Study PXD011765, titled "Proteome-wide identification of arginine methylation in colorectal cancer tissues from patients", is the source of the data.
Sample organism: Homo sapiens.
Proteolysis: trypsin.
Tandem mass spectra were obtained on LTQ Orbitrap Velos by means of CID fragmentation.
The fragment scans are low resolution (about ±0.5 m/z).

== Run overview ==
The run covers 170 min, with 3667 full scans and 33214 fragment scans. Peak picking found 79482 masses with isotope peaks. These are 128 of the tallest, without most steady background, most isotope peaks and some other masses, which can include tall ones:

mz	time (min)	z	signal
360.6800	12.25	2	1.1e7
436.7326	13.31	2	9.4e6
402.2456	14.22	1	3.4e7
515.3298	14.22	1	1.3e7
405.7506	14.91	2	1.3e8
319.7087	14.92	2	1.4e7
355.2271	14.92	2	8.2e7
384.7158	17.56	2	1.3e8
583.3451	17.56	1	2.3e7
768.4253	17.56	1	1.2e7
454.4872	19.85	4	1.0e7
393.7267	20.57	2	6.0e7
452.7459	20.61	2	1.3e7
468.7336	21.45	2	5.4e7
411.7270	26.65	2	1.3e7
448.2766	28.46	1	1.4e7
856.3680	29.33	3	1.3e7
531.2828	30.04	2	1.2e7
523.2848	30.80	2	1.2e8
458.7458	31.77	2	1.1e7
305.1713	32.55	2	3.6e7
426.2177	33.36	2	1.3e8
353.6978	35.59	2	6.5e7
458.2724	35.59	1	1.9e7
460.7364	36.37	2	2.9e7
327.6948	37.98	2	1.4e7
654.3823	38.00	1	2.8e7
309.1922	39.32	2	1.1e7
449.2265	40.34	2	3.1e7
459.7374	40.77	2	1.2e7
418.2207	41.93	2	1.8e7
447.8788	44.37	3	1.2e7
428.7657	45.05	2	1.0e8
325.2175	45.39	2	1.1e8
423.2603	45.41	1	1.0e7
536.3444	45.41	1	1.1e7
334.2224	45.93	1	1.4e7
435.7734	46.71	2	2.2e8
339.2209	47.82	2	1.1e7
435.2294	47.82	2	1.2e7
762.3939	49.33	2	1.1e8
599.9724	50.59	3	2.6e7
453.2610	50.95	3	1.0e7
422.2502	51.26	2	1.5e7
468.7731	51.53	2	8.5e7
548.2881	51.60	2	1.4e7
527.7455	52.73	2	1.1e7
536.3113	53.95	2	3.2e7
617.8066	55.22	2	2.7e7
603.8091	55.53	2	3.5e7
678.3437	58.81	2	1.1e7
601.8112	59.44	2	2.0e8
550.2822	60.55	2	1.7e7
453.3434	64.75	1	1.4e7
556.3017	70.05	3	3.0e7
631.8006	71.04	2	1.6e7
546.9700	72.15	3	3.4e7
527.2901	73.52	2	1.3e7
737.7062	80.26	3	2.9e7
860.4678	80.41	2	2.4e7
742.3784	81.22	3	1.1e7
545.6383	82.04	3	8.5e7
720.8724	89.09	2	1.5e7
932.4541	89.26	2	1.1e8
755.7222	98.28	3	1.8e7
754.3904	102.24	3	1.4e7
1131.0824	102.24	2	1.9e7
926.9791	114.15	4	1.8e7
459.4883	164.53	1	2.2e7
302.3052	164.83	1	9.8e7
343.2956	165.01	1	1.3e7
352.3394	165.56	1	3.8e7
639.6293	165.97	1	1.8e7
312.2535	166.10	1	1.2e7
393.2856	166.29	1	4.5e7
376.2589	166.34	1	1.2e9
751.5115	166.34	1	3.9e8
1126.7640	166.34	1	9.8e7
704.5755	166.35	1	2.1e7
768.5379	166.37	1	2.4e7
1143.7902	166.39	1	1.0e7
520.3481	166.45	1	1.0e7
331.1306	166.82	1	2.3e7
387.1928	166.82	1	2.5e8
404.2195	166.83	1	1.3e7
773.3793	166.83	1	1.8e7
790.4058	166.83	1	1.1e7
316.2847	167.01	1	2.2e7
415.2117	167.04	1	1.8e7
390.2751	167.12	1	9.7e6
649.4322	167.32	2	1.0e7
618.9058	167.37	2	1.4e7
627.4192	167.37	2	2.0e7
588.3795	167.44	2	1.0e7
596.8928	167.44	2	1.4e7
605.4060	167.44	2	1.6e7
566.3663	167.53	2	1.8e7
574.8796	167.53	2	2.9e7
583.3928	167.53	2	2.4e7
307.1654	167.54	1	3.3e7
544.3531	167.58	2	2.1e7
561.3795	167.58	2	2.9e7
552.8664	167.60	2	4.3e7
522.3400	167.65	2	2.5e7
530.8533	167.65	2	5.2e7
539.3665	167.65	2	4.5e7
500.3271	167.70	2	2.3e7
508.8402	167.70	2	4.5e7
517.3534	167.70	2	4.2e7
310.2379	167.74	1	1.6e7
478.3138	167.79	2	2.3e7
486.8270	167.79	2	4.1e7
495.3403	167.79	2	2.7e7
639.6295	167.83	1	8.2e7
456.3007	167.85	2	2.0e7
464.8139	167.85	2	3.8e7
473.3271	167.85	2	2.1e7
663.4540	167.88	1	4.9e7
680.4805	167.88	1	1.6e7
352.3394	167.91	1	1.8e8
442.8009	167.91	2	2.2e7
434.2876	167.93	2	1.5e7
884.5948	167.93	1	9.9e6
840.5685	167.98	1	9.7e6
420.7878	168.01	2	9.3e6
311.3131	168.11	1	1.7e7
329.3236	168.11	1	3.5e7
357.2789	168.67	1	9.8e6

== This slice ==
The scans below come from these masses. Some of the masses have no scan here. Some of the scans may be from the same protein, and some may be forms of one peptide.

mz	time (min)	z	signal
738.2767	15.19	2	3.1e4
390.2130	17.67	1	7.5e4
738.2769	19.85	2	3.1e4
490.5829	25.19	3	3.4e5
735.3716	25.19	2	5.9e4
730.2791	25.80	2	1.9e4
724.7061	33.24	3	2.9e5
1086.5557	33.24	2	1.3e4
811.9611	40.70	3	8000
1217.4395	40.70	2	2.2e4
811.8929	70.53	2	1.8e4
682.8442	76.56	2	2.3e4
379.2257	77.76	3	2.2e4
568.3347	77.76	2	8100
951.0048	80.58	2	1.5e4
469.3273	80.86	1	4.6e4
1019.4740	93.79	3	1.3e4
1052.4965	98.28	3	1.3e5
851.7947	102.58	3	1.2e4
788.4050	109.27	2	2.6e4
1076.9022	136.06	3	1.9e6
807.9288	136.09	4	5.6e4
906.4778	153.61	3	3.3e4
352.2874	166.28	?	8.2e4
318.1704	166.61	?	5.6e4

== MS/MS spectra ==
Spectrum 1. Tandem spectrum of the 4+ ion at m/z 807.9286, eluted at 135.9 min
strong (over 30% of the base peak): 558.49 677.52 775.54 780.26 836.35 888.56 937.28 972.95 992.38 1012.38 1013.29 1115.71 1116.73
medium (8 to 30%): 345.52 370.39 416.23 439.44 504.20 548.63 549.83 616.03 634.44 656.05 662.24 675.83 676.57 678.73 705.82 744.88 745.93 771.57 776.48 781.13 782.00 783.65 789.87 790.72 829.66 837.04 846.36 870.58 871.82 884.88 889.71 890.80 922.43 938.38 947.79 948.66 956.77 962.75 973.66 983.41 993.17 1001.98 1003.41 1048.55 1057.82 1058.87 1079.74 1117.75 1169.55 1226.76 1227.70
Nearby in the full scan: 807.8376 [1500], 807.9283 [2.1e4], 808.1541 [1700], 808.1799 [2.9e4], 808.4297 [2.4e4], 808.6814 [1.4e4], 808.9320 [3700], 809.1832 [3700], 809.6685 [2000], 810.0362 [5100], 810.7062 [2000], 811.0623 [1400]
Call: DVGFGSLVIPGGSVASNLATSALPAGNVFNAPTK
P(correct): 0.90
Competing matches: none close
Peak labels: 416.23 y4; 558.49 y11++; 676.57 b7; 677.52 y6; 775.54 b8; 836.35 b18++ or y17++; 870.58 b9-H2O; 888.56 b9; 889.71 b9 M+1; 922.43 b20++; 937.28 y19++; 956.77 b21-H2O++; 972.95 y20++; 992.38 b22-H2O++; 1057.82 b23++; 1115.71 y11; 1116.73 y11 M+1

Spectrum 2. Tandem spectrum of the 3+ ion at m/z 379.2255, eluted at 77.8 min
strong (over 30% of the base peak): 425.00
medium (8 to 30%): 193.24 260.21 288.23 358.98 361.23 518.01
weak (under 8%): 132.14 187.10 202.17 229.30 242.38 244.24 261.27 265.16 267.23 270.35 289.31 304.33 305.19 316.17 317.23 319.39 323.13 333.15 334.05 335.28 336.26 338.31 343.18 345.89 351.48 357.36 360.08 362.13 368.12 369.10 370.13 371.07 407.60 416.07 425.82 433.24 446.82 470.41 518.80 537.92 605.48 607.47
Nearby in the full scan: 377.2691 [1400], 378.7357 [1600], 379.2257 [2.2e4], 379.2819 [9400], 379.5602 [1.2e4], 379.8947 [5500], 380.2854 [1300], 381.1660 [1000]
Call: TWIQHLIPK
P(correct): 0.99
Competing matches: none close
Peak labels: 244.24 y2; 260.21 a2; 288.23 b2; 304.33 y5++; 425.00 y7++; 518.01 y8++; 607.47 y5

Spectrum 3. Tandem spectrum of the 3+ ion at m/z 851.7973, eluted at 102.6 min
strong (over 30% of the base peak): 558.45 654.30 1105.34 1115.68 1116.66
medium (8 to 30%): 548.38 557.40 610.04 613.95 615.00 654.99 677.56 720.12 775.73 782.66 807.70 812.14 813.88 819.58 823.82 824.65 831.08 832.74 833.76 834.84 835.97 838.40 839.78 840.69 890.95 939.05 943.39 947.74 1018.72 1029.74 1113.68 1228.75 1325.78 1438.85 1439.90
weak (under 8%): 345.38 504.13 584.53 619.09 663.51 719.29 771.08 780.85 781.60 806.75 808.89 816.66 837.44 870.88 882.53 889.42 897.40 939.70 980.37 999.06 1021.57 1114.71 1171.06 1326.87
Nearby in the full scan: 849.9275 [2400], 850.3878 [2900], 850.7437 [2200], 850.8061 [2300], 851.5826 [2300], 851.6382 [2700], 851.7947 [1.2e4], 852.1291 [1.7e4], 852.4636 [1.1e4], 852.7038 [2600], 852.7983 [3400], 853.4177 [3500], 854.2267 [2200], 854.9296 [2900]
Relative to scan 1, this peptide measures about 675.32 Da lighter. Recurring here: scan 1's y6, y11 and y11++. Shifted by that mass, divided by the ion's charge: scan 1's b20++ to 584.53 (b13++ here), b23++ to 720.12 (b16++ here).
Call: VIPGGSVASNLATSALPAGNVFNAPTK
P(correct): 0.90
Competing matches: none close
Peak labels: 345.38 y3; 558.45 y11++; 584.53 b13++; 615.00 y12++; 619.09 b14-H2O++; 654.30 b15-H2O++; 677.56 y6; 720.12 b16++; 771.08 y16-H2O++; 823.82 b19-H2O++; 832.74 b19++; 882.53 b10; 889.42 b20++; 939.05 b21++; 947.74 y9; 1018.72 y10; 1105.34 b24++; 1113.68 y24-H2O++; 1115.68 y11; 1116.66 y11 M+1; 1171.06 y25++; 1228.75 y12; 1325.78 b15; 1326.87 b15 M+1; 1438.85 b16; 1439.90 b16 M+1

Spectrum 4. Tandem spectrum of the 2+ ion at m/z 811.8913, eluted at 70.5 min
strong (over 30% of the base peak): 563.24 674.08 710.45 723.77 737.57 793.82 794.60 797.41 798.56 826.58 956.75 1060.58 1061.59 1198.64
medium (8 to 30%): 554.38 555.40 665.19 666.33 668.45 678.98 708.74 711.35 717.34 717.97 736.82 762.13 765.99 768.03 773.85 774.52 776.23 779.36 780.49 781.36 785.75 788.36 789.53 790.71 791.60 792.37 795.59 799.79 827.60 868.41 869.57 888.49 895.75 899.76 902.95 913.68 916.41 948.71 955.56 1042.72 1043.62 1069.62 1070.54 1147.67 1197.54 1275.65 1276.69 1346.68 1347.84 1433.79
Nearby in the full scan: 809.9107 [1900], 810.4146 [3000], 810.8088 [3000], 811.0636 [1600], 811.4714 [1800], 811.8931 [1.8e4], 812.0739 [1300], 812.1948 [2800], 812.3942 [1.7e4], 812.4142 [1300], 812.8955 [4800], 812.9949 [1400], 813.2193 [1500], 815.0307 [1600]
Call: AAGLLGANSASFSQASGN
P(correct): 0.99
Competing matches: none close
Peak labels: 554.38 b7; 563.24 y6; 668.45 b8; 710.45 y7; 711.35 y7 M+1; 779.36 y8-H2O; 797.41 y8; 798.56 y8 M+1; 826.58 b10; 827.60 b10 M+1; 868.41 y9; 869.57 y9 M+1; 955.56 y10; 1043.62 b12-NH3; 1060.58 b12; 1069.62 y11; 1070.54 y11 M+1; 1147.67 b13; 1197.54 y13; 1275.65 b14; 1346.68 b15; 1347.84 b15 M+1; 1433.79 b16

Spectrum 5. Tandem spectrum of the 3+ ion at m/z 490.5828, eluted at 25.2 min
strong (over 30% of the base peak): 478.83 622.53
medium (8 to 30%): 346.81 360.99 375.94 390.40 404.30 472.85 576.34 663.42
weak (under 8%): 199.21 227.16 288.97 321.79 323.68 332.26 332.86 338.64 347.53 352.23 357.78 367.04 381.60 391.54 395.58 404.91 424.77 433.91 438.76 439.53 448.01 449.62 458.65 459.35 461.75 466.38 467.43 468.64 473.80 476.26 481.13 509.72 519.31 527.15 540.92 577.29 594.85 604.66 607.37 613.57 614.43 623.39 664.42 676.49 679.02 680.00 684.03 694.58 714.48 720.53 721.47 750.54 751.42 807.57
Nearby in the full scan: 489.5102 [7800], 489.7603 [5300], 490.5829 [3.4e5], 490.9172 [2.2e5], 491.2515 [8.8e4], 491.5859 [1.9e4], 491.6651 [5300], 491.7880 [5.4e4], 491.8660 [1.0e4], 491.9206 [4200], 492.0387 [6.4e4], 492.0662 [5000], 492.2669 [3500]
Call: LIDHQISSGENTR
P(correct): 0.99
Competing matches: none close
Peak labels: 332.26 y6++; 360.99 b6++; 375.94 y7++; 390.40 y3; 391.54 y3 M+1; 404.30 b7++; 519.31 y4; 540.92 b10++; 576.34 y5; 577.29 y5 M+1; 607.37 b5; 622.53 y11++; 663.42 y6; 664.42 y6 M+1; 679.02 y12++; 720.53 b6; 721.47 b6 M+1; 750.54 y7; 751.42 y7 M+1; 807.57 b7

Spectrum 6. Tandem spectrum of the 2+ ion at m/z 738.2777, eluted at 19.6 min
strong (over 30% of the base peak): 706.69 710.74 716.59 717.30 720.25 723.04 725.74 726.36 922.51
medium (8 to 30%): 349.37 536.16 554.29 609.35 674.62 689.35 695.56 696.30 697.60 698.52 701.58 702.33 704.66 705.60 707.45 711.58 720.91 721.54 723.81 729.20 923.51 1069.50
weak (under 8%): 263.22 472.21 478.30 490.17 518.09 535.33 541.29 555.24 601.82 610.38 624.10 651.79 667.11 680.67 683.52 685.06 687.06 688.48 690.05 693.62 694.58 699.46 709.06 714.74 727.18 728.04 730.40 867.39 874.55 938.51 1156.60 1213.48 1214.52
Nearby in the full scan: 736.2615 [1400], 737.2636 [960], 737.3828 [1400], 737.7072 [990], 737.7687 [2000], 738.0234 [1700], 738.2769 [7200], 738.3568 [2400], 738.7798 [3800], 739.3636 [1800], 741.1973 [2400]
Call: M[+15.9949]DGSM[+15.9949]PSEMESSR
P(correct): 0.99
Competing matches: none close
Peak labels: 263.22 b2; 349.37 y3; 478.30 y4; 535.33 y9++; 536.16 b5-H2O; 554.29 b5; 555.24 b5 M+1; 609.35 y5; 610.38 y5 M+1; 720.25 b7-H2O; 729.20 parent-H2O++; 867.39 b8; 922.51 y8; 923.51 y8 M+1; 1069.50 y9; 1156.60 y10; 1213.48 y11

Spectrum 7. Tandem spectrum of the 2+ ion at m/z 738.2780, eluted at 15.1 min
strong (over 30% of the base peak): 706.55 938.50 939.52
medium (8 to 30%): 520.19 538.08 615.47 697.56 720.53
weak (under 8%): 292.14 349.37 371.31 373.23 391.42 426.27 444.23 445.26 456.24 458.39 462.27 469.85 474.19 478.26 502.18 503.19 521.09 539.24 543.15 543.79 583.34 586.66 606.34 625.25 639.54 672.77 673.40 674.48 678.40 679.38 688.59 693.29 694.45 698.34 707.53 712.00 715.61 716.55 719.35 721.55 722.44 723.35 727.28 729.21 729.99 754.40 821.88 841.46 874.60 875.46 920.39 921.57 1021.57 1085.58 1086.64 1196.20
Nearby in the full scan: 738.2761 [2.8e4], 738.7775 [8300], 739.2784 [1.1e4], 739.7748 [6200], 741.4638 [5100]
Call: MDGSM[+15.9949]PSEM[+15.9949]ESSR
P(correct): 0.99
Competing matches: none close
Peak labels: 349.37 y3; 373.23 b4-H2O; 469.85 y8++; 478.26 y4; 520.19 b5-H2O; 521.09 b5-H2O M+1; 538.08 b5; 539.24 b5 M+1; 615.47 y11++; 625.25 y5; 754.40 y6; 841.46 y7; 920.39 y8-H2O; 921.57 y8-H2O M+1; 938.50 y8; 939.52 y8 M+1; 1085.58 y9; 1086.64 y9 M+1

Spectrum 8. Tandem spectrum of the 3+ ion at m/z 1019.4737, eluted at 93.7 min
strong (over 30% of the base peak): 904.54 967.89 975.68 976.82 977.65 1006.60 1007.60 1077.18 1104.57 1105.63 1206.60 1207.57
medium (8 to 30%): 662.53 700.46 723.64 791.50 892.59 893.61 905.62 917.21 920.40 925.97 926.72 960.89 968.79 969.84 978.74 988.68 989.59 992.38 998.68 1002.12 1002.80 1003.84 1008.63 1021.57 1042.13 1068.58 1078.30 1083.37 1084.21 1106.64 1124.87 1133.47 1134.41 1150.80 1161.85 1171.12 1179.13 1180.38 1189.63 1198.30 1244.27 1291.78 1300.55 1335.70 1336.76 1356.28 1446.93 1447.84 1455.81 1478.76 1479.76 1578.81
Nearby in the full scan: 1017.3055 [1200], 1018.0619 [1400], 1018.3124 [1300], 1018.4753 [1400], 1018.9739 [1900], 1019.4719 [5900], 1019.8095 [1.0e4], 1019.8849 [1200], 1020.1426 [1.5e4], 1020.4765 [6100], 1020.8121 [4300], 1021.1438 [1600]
Call: KVDDLEGFAEGGM[+15.9949]IDQETVNTEWETVK
P(correct): 0.99
Competing matches: none close
Peak labels: 662.53 y5; 700.46 b6; 791.50 y6; 892.59 y7; 893.61 y7 M+1; 904.54 b8; 905.62 b8 M+1; 917.21 b17-H2O++; 920.40 y15++; 925.97 b17++; 975.68 b9; 976.82 b18++; 989.59 y8-NH3; 1006.60 y8; 1007.60 y8 M+1; 1077.18 y19++; 1083.37 b20++; 1104.57 b10; 1105.63 y9; 1106.64 y9 M+1; 1150.80 y20++; 1179.13 y21++; 1198.30 b22++; 1206.60 y10; 1207.57 y10 M+1; 1300.55 y23++; 1335.70 y11; 1446.93 b26-H2O++ or y12-NH3; 1455.81 b26++ or y26-H2O++; 1478.76 b14; 1479.76 b14 M+1; 1578.81 y13

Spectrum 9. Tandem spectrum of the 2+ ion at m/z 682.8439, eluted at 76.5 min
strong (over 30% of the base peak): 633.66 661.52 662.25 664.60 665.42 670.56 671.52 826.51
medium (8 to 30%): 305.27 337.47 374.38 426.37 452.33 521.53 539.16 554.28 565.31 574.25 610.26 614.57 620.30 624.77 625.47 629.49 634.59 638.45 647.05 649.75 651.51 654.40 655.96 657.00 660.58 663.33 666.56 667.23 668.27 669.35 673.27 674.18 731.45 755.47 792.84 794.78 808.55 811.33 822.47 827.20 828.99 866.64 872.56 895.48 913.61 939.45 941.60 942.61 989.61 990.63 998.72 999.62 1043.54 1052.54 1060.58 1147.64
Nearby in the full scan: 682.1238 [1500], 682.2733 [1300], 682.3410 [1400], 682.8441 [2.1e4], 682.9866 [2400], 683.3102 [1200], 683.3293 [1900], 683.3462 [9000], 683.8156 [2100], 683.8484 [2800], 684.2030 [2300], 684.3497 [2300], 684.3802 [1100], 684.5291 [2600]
Relative to scan 4, this peptide measures about 258.09 Da lighter. Shared peaks include that scan's b7, b8, b10, b12 and b13. Shifted by that mass: that scan's y6 to 305.27 (y3 here), y7 to 452.33 (y4 here), y8 to 539.16 (y5 here), y9 to 610.26 (y6 here), y11 to 811.33 (y8 here).
Call: AAGLLGANSASFSQA
P(correct): 0.99
Competing matches: none close
Peak labels: 305.27 y3; 426.37 b5; 452.33 y4; 539.16 y5; 554.28 b7; 610.26 y6; 668.27 b8; 755.47 b9; 811.33 y8; 826.51 b10; 895.48 b11-H2O; 913.61 b11; 939.45 y10; 1043.54 b12-NH3; 1052.54 y11; 1060.58 b12; 1147.64 b13

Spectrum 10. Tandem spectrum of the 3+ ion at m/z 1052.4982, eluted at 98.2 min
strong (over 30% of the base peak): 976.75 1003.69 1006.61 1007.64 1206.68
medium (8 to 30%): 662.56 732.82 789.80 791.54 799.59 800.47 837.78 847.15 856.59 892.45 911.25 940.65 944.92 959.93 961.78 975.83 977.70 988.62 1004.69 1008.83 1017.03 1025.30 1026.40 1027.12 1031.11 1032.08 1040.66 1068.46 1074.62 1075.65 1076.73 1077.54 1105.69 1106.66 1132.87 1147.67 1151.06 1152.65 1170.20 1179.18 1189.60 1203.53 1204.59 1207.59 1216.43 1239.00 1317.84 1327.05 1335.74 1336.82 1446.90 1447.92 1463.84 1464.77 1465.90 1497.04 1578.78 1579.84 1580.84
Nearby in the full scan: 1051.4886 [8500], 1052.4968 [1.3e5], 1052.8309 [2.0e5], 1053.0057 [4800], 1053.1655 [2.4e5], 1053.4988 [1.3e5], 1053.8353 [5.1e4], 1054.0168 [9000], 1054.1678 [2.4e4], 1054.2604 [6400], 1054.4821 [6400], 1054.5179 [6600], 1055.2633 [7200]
Relative to scan 8, this peptide measures about 99.07 Da heavier. The peaks in common include scan 8's y6, y7, y8, y9, y10, y11, y13 and y21++. Moved by the same mass, divided by the ion's charge: that scan's b6 to 799.59 (b7 here), b8 to 1003.69 (b9 here), b9 to 1074.62 (b10 here), b17++ to 975.83 (b18++ here), b20++ to 1132.87 (b21++ here).
Call: VKVDDLEGFAEGGM[+15.9949]IDQETVNTEWETVK
P(correct): 0.99
Competing matches: none close
Peak labels: 662.56 y5; 791.54 y6; 799.59 b7; 800.47 b7 M+1; 847.15 b16++; 856.59 b8; 892.45 y7; 911.25 b17++ or y15-H2O++; 975.83 b18++; 976.75 y17++; 988.62 y8-H2O; 1003.69 b9; 1004.69 b9 M+1; 1006.61 y8; 1007.64 y8 M+1; 1074.62 b10; 1105.69 y9; 1106.66 y9 M+1; 1132.87 b21++; 1179.18 y21++; 1206.68 y10; 1207.59 y10 M+1; 1335.74 y11; 1336.82 y11 M+1; 1463.84 y12; 1464.77 b14 or y26++; 1578.78 y13; 1579.84 y13 M+1

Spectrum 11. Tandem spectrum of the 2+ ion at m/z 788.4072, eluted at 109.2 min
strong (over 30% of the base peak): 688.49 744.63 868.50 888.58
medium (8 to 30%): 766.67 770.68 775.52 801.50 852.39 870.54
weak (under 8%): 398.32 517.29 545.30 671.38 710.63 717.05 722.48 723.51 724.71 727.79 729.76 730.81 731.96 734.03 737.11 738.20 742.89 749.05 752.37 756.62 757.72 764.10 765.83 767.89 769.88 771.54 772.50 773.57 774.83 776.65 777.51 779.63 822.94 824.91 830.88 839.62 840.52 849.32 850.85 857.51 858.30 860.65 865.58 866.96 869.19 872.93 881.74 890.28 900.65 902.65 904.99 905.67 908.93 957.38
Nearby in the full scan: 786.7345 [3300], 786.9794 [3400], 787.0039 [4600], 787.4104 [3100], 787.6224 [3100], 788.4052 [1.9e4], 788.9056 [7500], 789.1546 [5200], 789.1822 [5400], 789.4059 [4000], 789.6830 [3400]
Call: DVGFGSLVIPGGSVASN
P(correct): 0.30
Competing matches: none of these (0.70)
Peak labels: 517.29 y6-NH3; 545.30 b6-H2O; 688.49 y8; 775.52 b8; 776.65 b8 M+1; 801.50 y9; 870.54 b9-H2O; 888.58 b9; 900.65 y10

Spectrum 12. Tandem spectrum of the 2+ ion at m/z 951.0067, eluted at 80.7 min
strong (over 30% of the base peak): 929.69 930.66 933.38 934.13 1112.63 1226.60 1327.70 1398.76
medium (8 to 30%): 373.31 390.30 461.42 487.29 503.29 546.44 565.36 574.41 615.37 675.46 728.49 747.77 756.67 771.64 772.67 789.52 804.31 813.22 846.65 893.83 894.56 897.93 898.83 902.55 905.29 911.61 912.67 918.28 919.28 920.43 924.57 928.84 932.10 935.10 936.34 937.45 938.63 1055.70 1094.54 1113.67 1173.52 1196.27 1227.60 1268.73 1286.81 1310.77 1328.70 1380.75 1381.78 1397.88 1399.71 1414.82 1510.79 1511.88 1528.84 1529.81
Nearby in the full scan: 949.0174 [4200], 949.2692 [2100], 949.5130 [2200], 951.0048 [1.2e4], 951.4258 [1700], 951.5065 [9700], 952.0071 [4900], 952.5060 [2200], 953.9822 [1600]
Call: LYLIATNGTPELQNPEK
P(correct): 0.99
Competing matches: none close
Peak labels: 373.31 y3; 390.30 b3; 487.29 y4; 503.29 b4; 546.44 a5; 574.41 b5; 615.37 y5; 675.46 b6; 728.49 y6; 756.67 y14++; 789.52 b7; 813.22 y15++; 846.65 b8; 894.56 y16++; 1055.70 y9; 1112.63 y10; 1113.67 y10 M+1; 1226.60 y11; 1227.60 y11 M+1; 1268.73 b12-H2O; 1286.81 b12; 1327.70 y12; 1328.70 y12 M+1; 1380.75 y13-H2O; 1397.88 b13-NH3; 1398.76 y13; 1399.71 y13 M+1; 1414.82 b13; 1510.79 b14-H2O; 1511.88 y14; 1528.84 b14; 1529.81 b14 M+1

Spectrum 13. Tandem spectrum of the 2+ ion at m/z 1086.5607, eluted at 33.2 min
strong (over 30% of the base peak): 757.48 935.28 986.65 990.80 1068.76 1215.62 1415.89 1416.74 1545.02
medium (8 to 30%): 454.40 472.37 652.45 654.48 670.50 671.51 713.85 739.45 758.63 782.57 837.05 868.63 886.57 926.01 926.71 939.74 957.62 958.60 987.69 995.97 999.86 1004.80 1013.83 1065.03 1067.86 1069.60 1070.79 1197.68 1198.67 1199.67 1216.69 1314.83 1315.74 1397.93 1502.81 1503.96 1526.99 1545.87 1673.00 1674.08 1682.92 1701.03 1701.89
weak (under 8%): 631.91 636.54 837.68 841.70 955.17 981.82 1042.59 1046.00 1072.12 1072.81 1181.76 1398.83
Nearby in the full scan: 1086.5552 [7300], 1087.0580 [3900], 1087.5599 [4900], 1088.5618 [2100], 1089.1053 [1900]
Call: SSEPVKETVQTTQSPTPVEK
P(correct): 0.99
Competing matches: none close
Peak labels: 454.40 y4-H2O; 472.37 y4; 652.45 y6-H2O; 670.50 y6; 671.51 y6 M+1; 739.45 b7-H2O; 757.48 y7 or b7; 837.05 y15++; 841.70 b8-NH3; 868.63 y8-NH3; 886.57 y16++; 935.28 y17++; 939.74 b9-H2O; 957.62 b9; 958.60 b9 M+1; 986.65 y9; 987.69 y9 M+1; 990.80 y18-H2O++; 999.86 y18++; 1013.83 b19++; 1197.68 y11-H2O; 1198.67 y11-NH3; 1199.67 y11-NH3 M+1; 1215.62 y11; 1216.69 y11 M+1; 1314.83 y12; 1315.74 y12 M+1; 1397.93 y13-H2O or b13-H2O; 1415.89 y13; 1416.74 y13 M+1; 1502.81 b14; 1503.96 b14 M+1; 1545.02 y14; 1545.87 y14 M+1; 1673.00 y15; 1674.08 y15 M+1; 1682.92 b16-H2O; 1701.03 b16; 1701.89 b16 M+1

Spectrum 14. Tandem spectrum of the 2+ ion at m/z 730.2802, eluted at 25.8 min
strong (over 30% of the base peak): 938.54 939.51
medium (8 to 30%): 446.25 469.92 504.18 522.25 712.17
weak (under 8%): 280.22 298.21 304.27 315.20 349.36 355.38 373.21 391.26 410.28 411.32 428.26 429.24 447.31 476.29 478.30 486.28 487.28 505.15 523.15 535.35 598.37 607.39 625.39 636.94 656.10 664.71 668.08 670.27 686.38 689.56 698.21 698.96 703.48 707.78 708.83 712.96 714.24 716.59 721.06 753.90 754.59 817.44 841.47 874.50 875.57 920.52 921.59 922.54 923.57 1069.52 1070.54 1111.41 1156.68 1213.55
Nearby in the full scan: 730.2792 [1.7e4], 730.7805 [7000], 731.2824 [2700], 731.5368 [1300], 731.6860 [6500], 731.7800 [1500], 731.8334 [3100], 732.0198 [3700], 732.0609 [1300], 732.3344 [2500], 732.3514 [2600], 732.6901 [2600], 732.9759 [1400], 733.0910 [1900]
Compared with scan 6, the neutral mass is about 15.99 Da lighter. The peaks in common include scan 6's y4, y9, y9++ and y10.
Call: MDGSMPSEM[+15.9949]ESSR
P(correct): 0.99
Competing matches: none close
Peak labels: 373.21 b4-H2O; 391.26 b4; 469.92 y8++; 478.30 y4; 504.18 b5-H2O; 505.15 b5-H2O M+1; 522.25 b5; 523.15 b5 M+1; 535.35 y9++; 598.37 y11-H2O++; 625.39 y5; 841.47 y7; 920.52 y8-H2O; 921.59 y8-H2O M+1; 938.54 y8; 939.51 y8 M+1; 1069.52 y9; 1070.54 y9 M+1; 1156.68 y10

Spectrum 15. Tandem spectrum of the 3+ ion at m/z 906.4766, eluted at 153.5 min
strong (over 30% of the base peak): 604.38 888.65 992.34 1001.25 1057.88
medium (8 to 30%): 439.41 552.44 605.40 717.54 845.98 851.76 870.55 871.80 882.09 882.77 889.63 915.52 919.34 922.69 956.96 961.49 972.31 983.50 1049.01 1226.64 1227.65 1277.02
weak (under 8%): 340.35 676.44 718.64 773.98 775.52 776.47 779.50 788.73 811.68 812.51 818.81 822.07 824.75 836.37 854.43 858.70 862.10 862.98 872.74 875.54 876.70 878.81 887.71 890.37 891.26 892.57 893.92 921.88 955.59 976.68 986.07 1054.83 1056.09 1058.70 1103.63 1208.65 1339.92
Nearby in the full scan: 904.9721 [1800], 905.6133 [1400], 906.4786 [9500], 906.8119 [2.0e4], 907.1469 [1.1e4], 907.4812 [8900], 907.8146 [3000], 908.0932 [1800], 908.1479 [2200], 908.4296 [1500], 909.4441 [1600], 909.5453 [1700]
Compared with scan 1, the neutral mass is about 511.28 Da lighter. Shared peaks include scan 1's b7, b8, b9 and b23++. Moved by the same mass: that scan's y11 to 604.38 (y6 here).
Call: DVGFGSLVIPGGSVASNLATSALPAGNVF
P(correct): 0.90
Competing matches: none close
Peak labels: 604.38 y6; 605.40 y6 M+1; 676.44 b7; 717.54 y7; 718.64 y7 M+1; 775.52 b8; 776.47 b8 M+1; 779.50 b17++; 788.73 y8; 870.55 b9-H2O; 871.80 b19++; 875.54 y9; 888.65 b9; 889.63 b9 M+1; 976.68 y10; 992.34 b22-H2O++; 1001.25 b22++; 1057.88 b23++; 1277.02 b28++

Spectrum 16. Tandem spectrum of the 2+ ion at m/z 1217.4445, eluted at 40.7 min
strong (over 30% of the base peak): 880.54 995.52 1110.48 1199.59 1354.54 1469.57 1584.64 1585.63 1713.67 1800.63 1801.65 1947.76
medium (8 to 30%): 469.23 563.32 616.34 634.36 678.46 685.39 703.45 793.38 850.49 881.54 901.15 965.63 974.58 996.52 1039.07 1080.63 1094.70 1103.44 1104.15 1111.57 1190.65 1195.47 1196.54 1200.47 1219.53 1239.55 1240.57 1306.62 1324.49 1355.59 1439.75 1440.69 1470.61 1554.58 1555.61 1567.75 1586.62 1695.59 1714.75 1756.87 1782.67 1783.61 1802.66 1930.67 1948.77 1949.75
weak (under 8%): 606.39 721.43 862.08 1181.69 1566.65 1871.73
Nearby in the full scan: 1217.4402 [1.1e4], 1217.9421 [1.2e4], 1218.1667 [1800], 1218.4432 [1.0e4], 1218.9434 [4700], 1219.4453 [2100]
Call: EVEEFSEDDDEDDSDDSEAEK
P(correct): 0.99
Competing matches: none close
Peak labels: 469.23 b4-H2O; 563.32 y5; 606.39 a5; 616.34 b5-H2O; 634.36 b5; 678.46 y6; 703.45 b6-H2O; 721.43 b6; 793.38 y7; 850.49 b7; 880.54 y8; 881.54 y8 M+1; 901.15 y16++; 965.63 y17-H2O++ or b8; 974.58 y17++; 995.52 y9; 996.52 y9 M+1; 1039.07 y18++; 1080.63 b9; 1103.44 y19++; 1110.48 y10; 1111.57 y10 M+1; 1195.47 b10; 1196.54 b10 M+1; 1239.55 y11; 1240.57 y11 M+1; 1306.62 b11-H2O; 1324.49 b11; 1354.54 y12; 1355.59 y12 M+1; 1469.57 y13; 1470.61 y13 M+1; 1554.58 b13; 1555.61 b13 M+1; 1566.65 y14-H2O; 1584.64 y14; 1585.63 y14 M+1; 1695.59 y15-H2O; 1713.67 y15; 1714.75 y15 M+1; 1782.67 y16-H2O; 1800.63 y16; 1801.65 y16 M+1; 1871.73 b16; 1930.67 y17-NH3 or a17; 1947.76 y17; 1948.77 y17 M+1

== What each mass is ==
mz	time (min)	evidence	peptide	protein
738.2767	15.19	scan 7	MDGSM[+15.9949]PSEM[+15.9949]ESSR	MIA2 (or a close relative)
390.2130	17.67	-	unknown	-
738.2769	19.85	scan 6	M[+15.9949]DGSM[+15.9949]PSEMESSR	MIA2 (or a close relative)
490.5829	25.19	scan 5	LIDHQISSGENTR	SCAF8
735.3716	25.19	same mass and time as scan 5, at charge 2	LIDHQISSGENTR	SCAF8
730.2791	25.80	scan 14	MDGSMPSEM[+15.9949]ESSR	MIA2 (or a close relative)
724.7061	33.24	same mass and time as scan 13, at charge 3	SSEPVKETVQTTQSPTPVEK	SCAF8
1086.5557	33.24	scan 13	SSEPVKETVQTTQSPTPVEK	SCAF8
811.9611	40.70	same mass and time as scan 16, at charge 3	EVEEFSEDDDEDDSDDSEAEK	WBP11
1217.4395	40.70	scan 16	EVEEFSEDDDEDDSDDSEAEK	WBP11
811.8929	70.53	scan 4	AAGLLGANSASFSQASGN	DERPC
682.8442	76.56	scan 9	AAGLLGANSASFSQA	DERPC
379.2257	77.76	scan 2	TWIQHLIPK	PSME2
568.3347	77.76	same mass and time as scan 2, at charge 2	TWIQHLIPK	PSME2
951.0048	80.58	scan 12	LYLIATNGTPELQNPEK	PAK1 (or a close relative)
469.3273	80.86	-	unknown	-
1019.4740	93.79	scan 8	KVDDLEGFAEGGM[+15.9949]IDQETVNTEWETVK	SCAF8
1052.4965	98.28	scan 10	VKVDDLEGFAEGGM[+15.9949]IDQETVNTEWETVK	SCAF8
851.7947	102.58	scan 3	VIPGGSVASNLATSALPAGNVFNAPTK	SCAF8
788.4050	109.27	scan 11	DVGFGSLVIPGGSVASN (only a guess)	SCAF8, if the peptide is right
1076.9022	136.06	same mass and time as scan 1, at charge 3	DVGFGSLVIPGGSVASNLATSALPAGNVFNAPTK	SCAF8
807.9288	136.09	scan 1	DVGFGSLVIPGGSVASNLATSALPAGNVFNAPTK	SCAF8
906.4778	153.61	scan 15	DVGFGSLVIPGGSVASNLATSALPAGNVF	SCAF8
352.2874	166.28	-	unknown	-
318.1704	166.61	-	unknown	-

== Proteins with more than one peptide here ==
- Scans 1, 3, 5, 8, 10, 13 and 15: 7 peptides of SR-related and CTD-associated factor 8 (SCAF8, Q9UPN6). These scans cover residues 576-623, 729-762 and 773-785 of its 1271 residues. Scan 11 may belong here too.
- Scans 4 and 9: 2 peptides of Decreased expression in renal and prostate cancer protein (DERPC, P0CG12). These scans cover residues 281-298 of its 524 residues.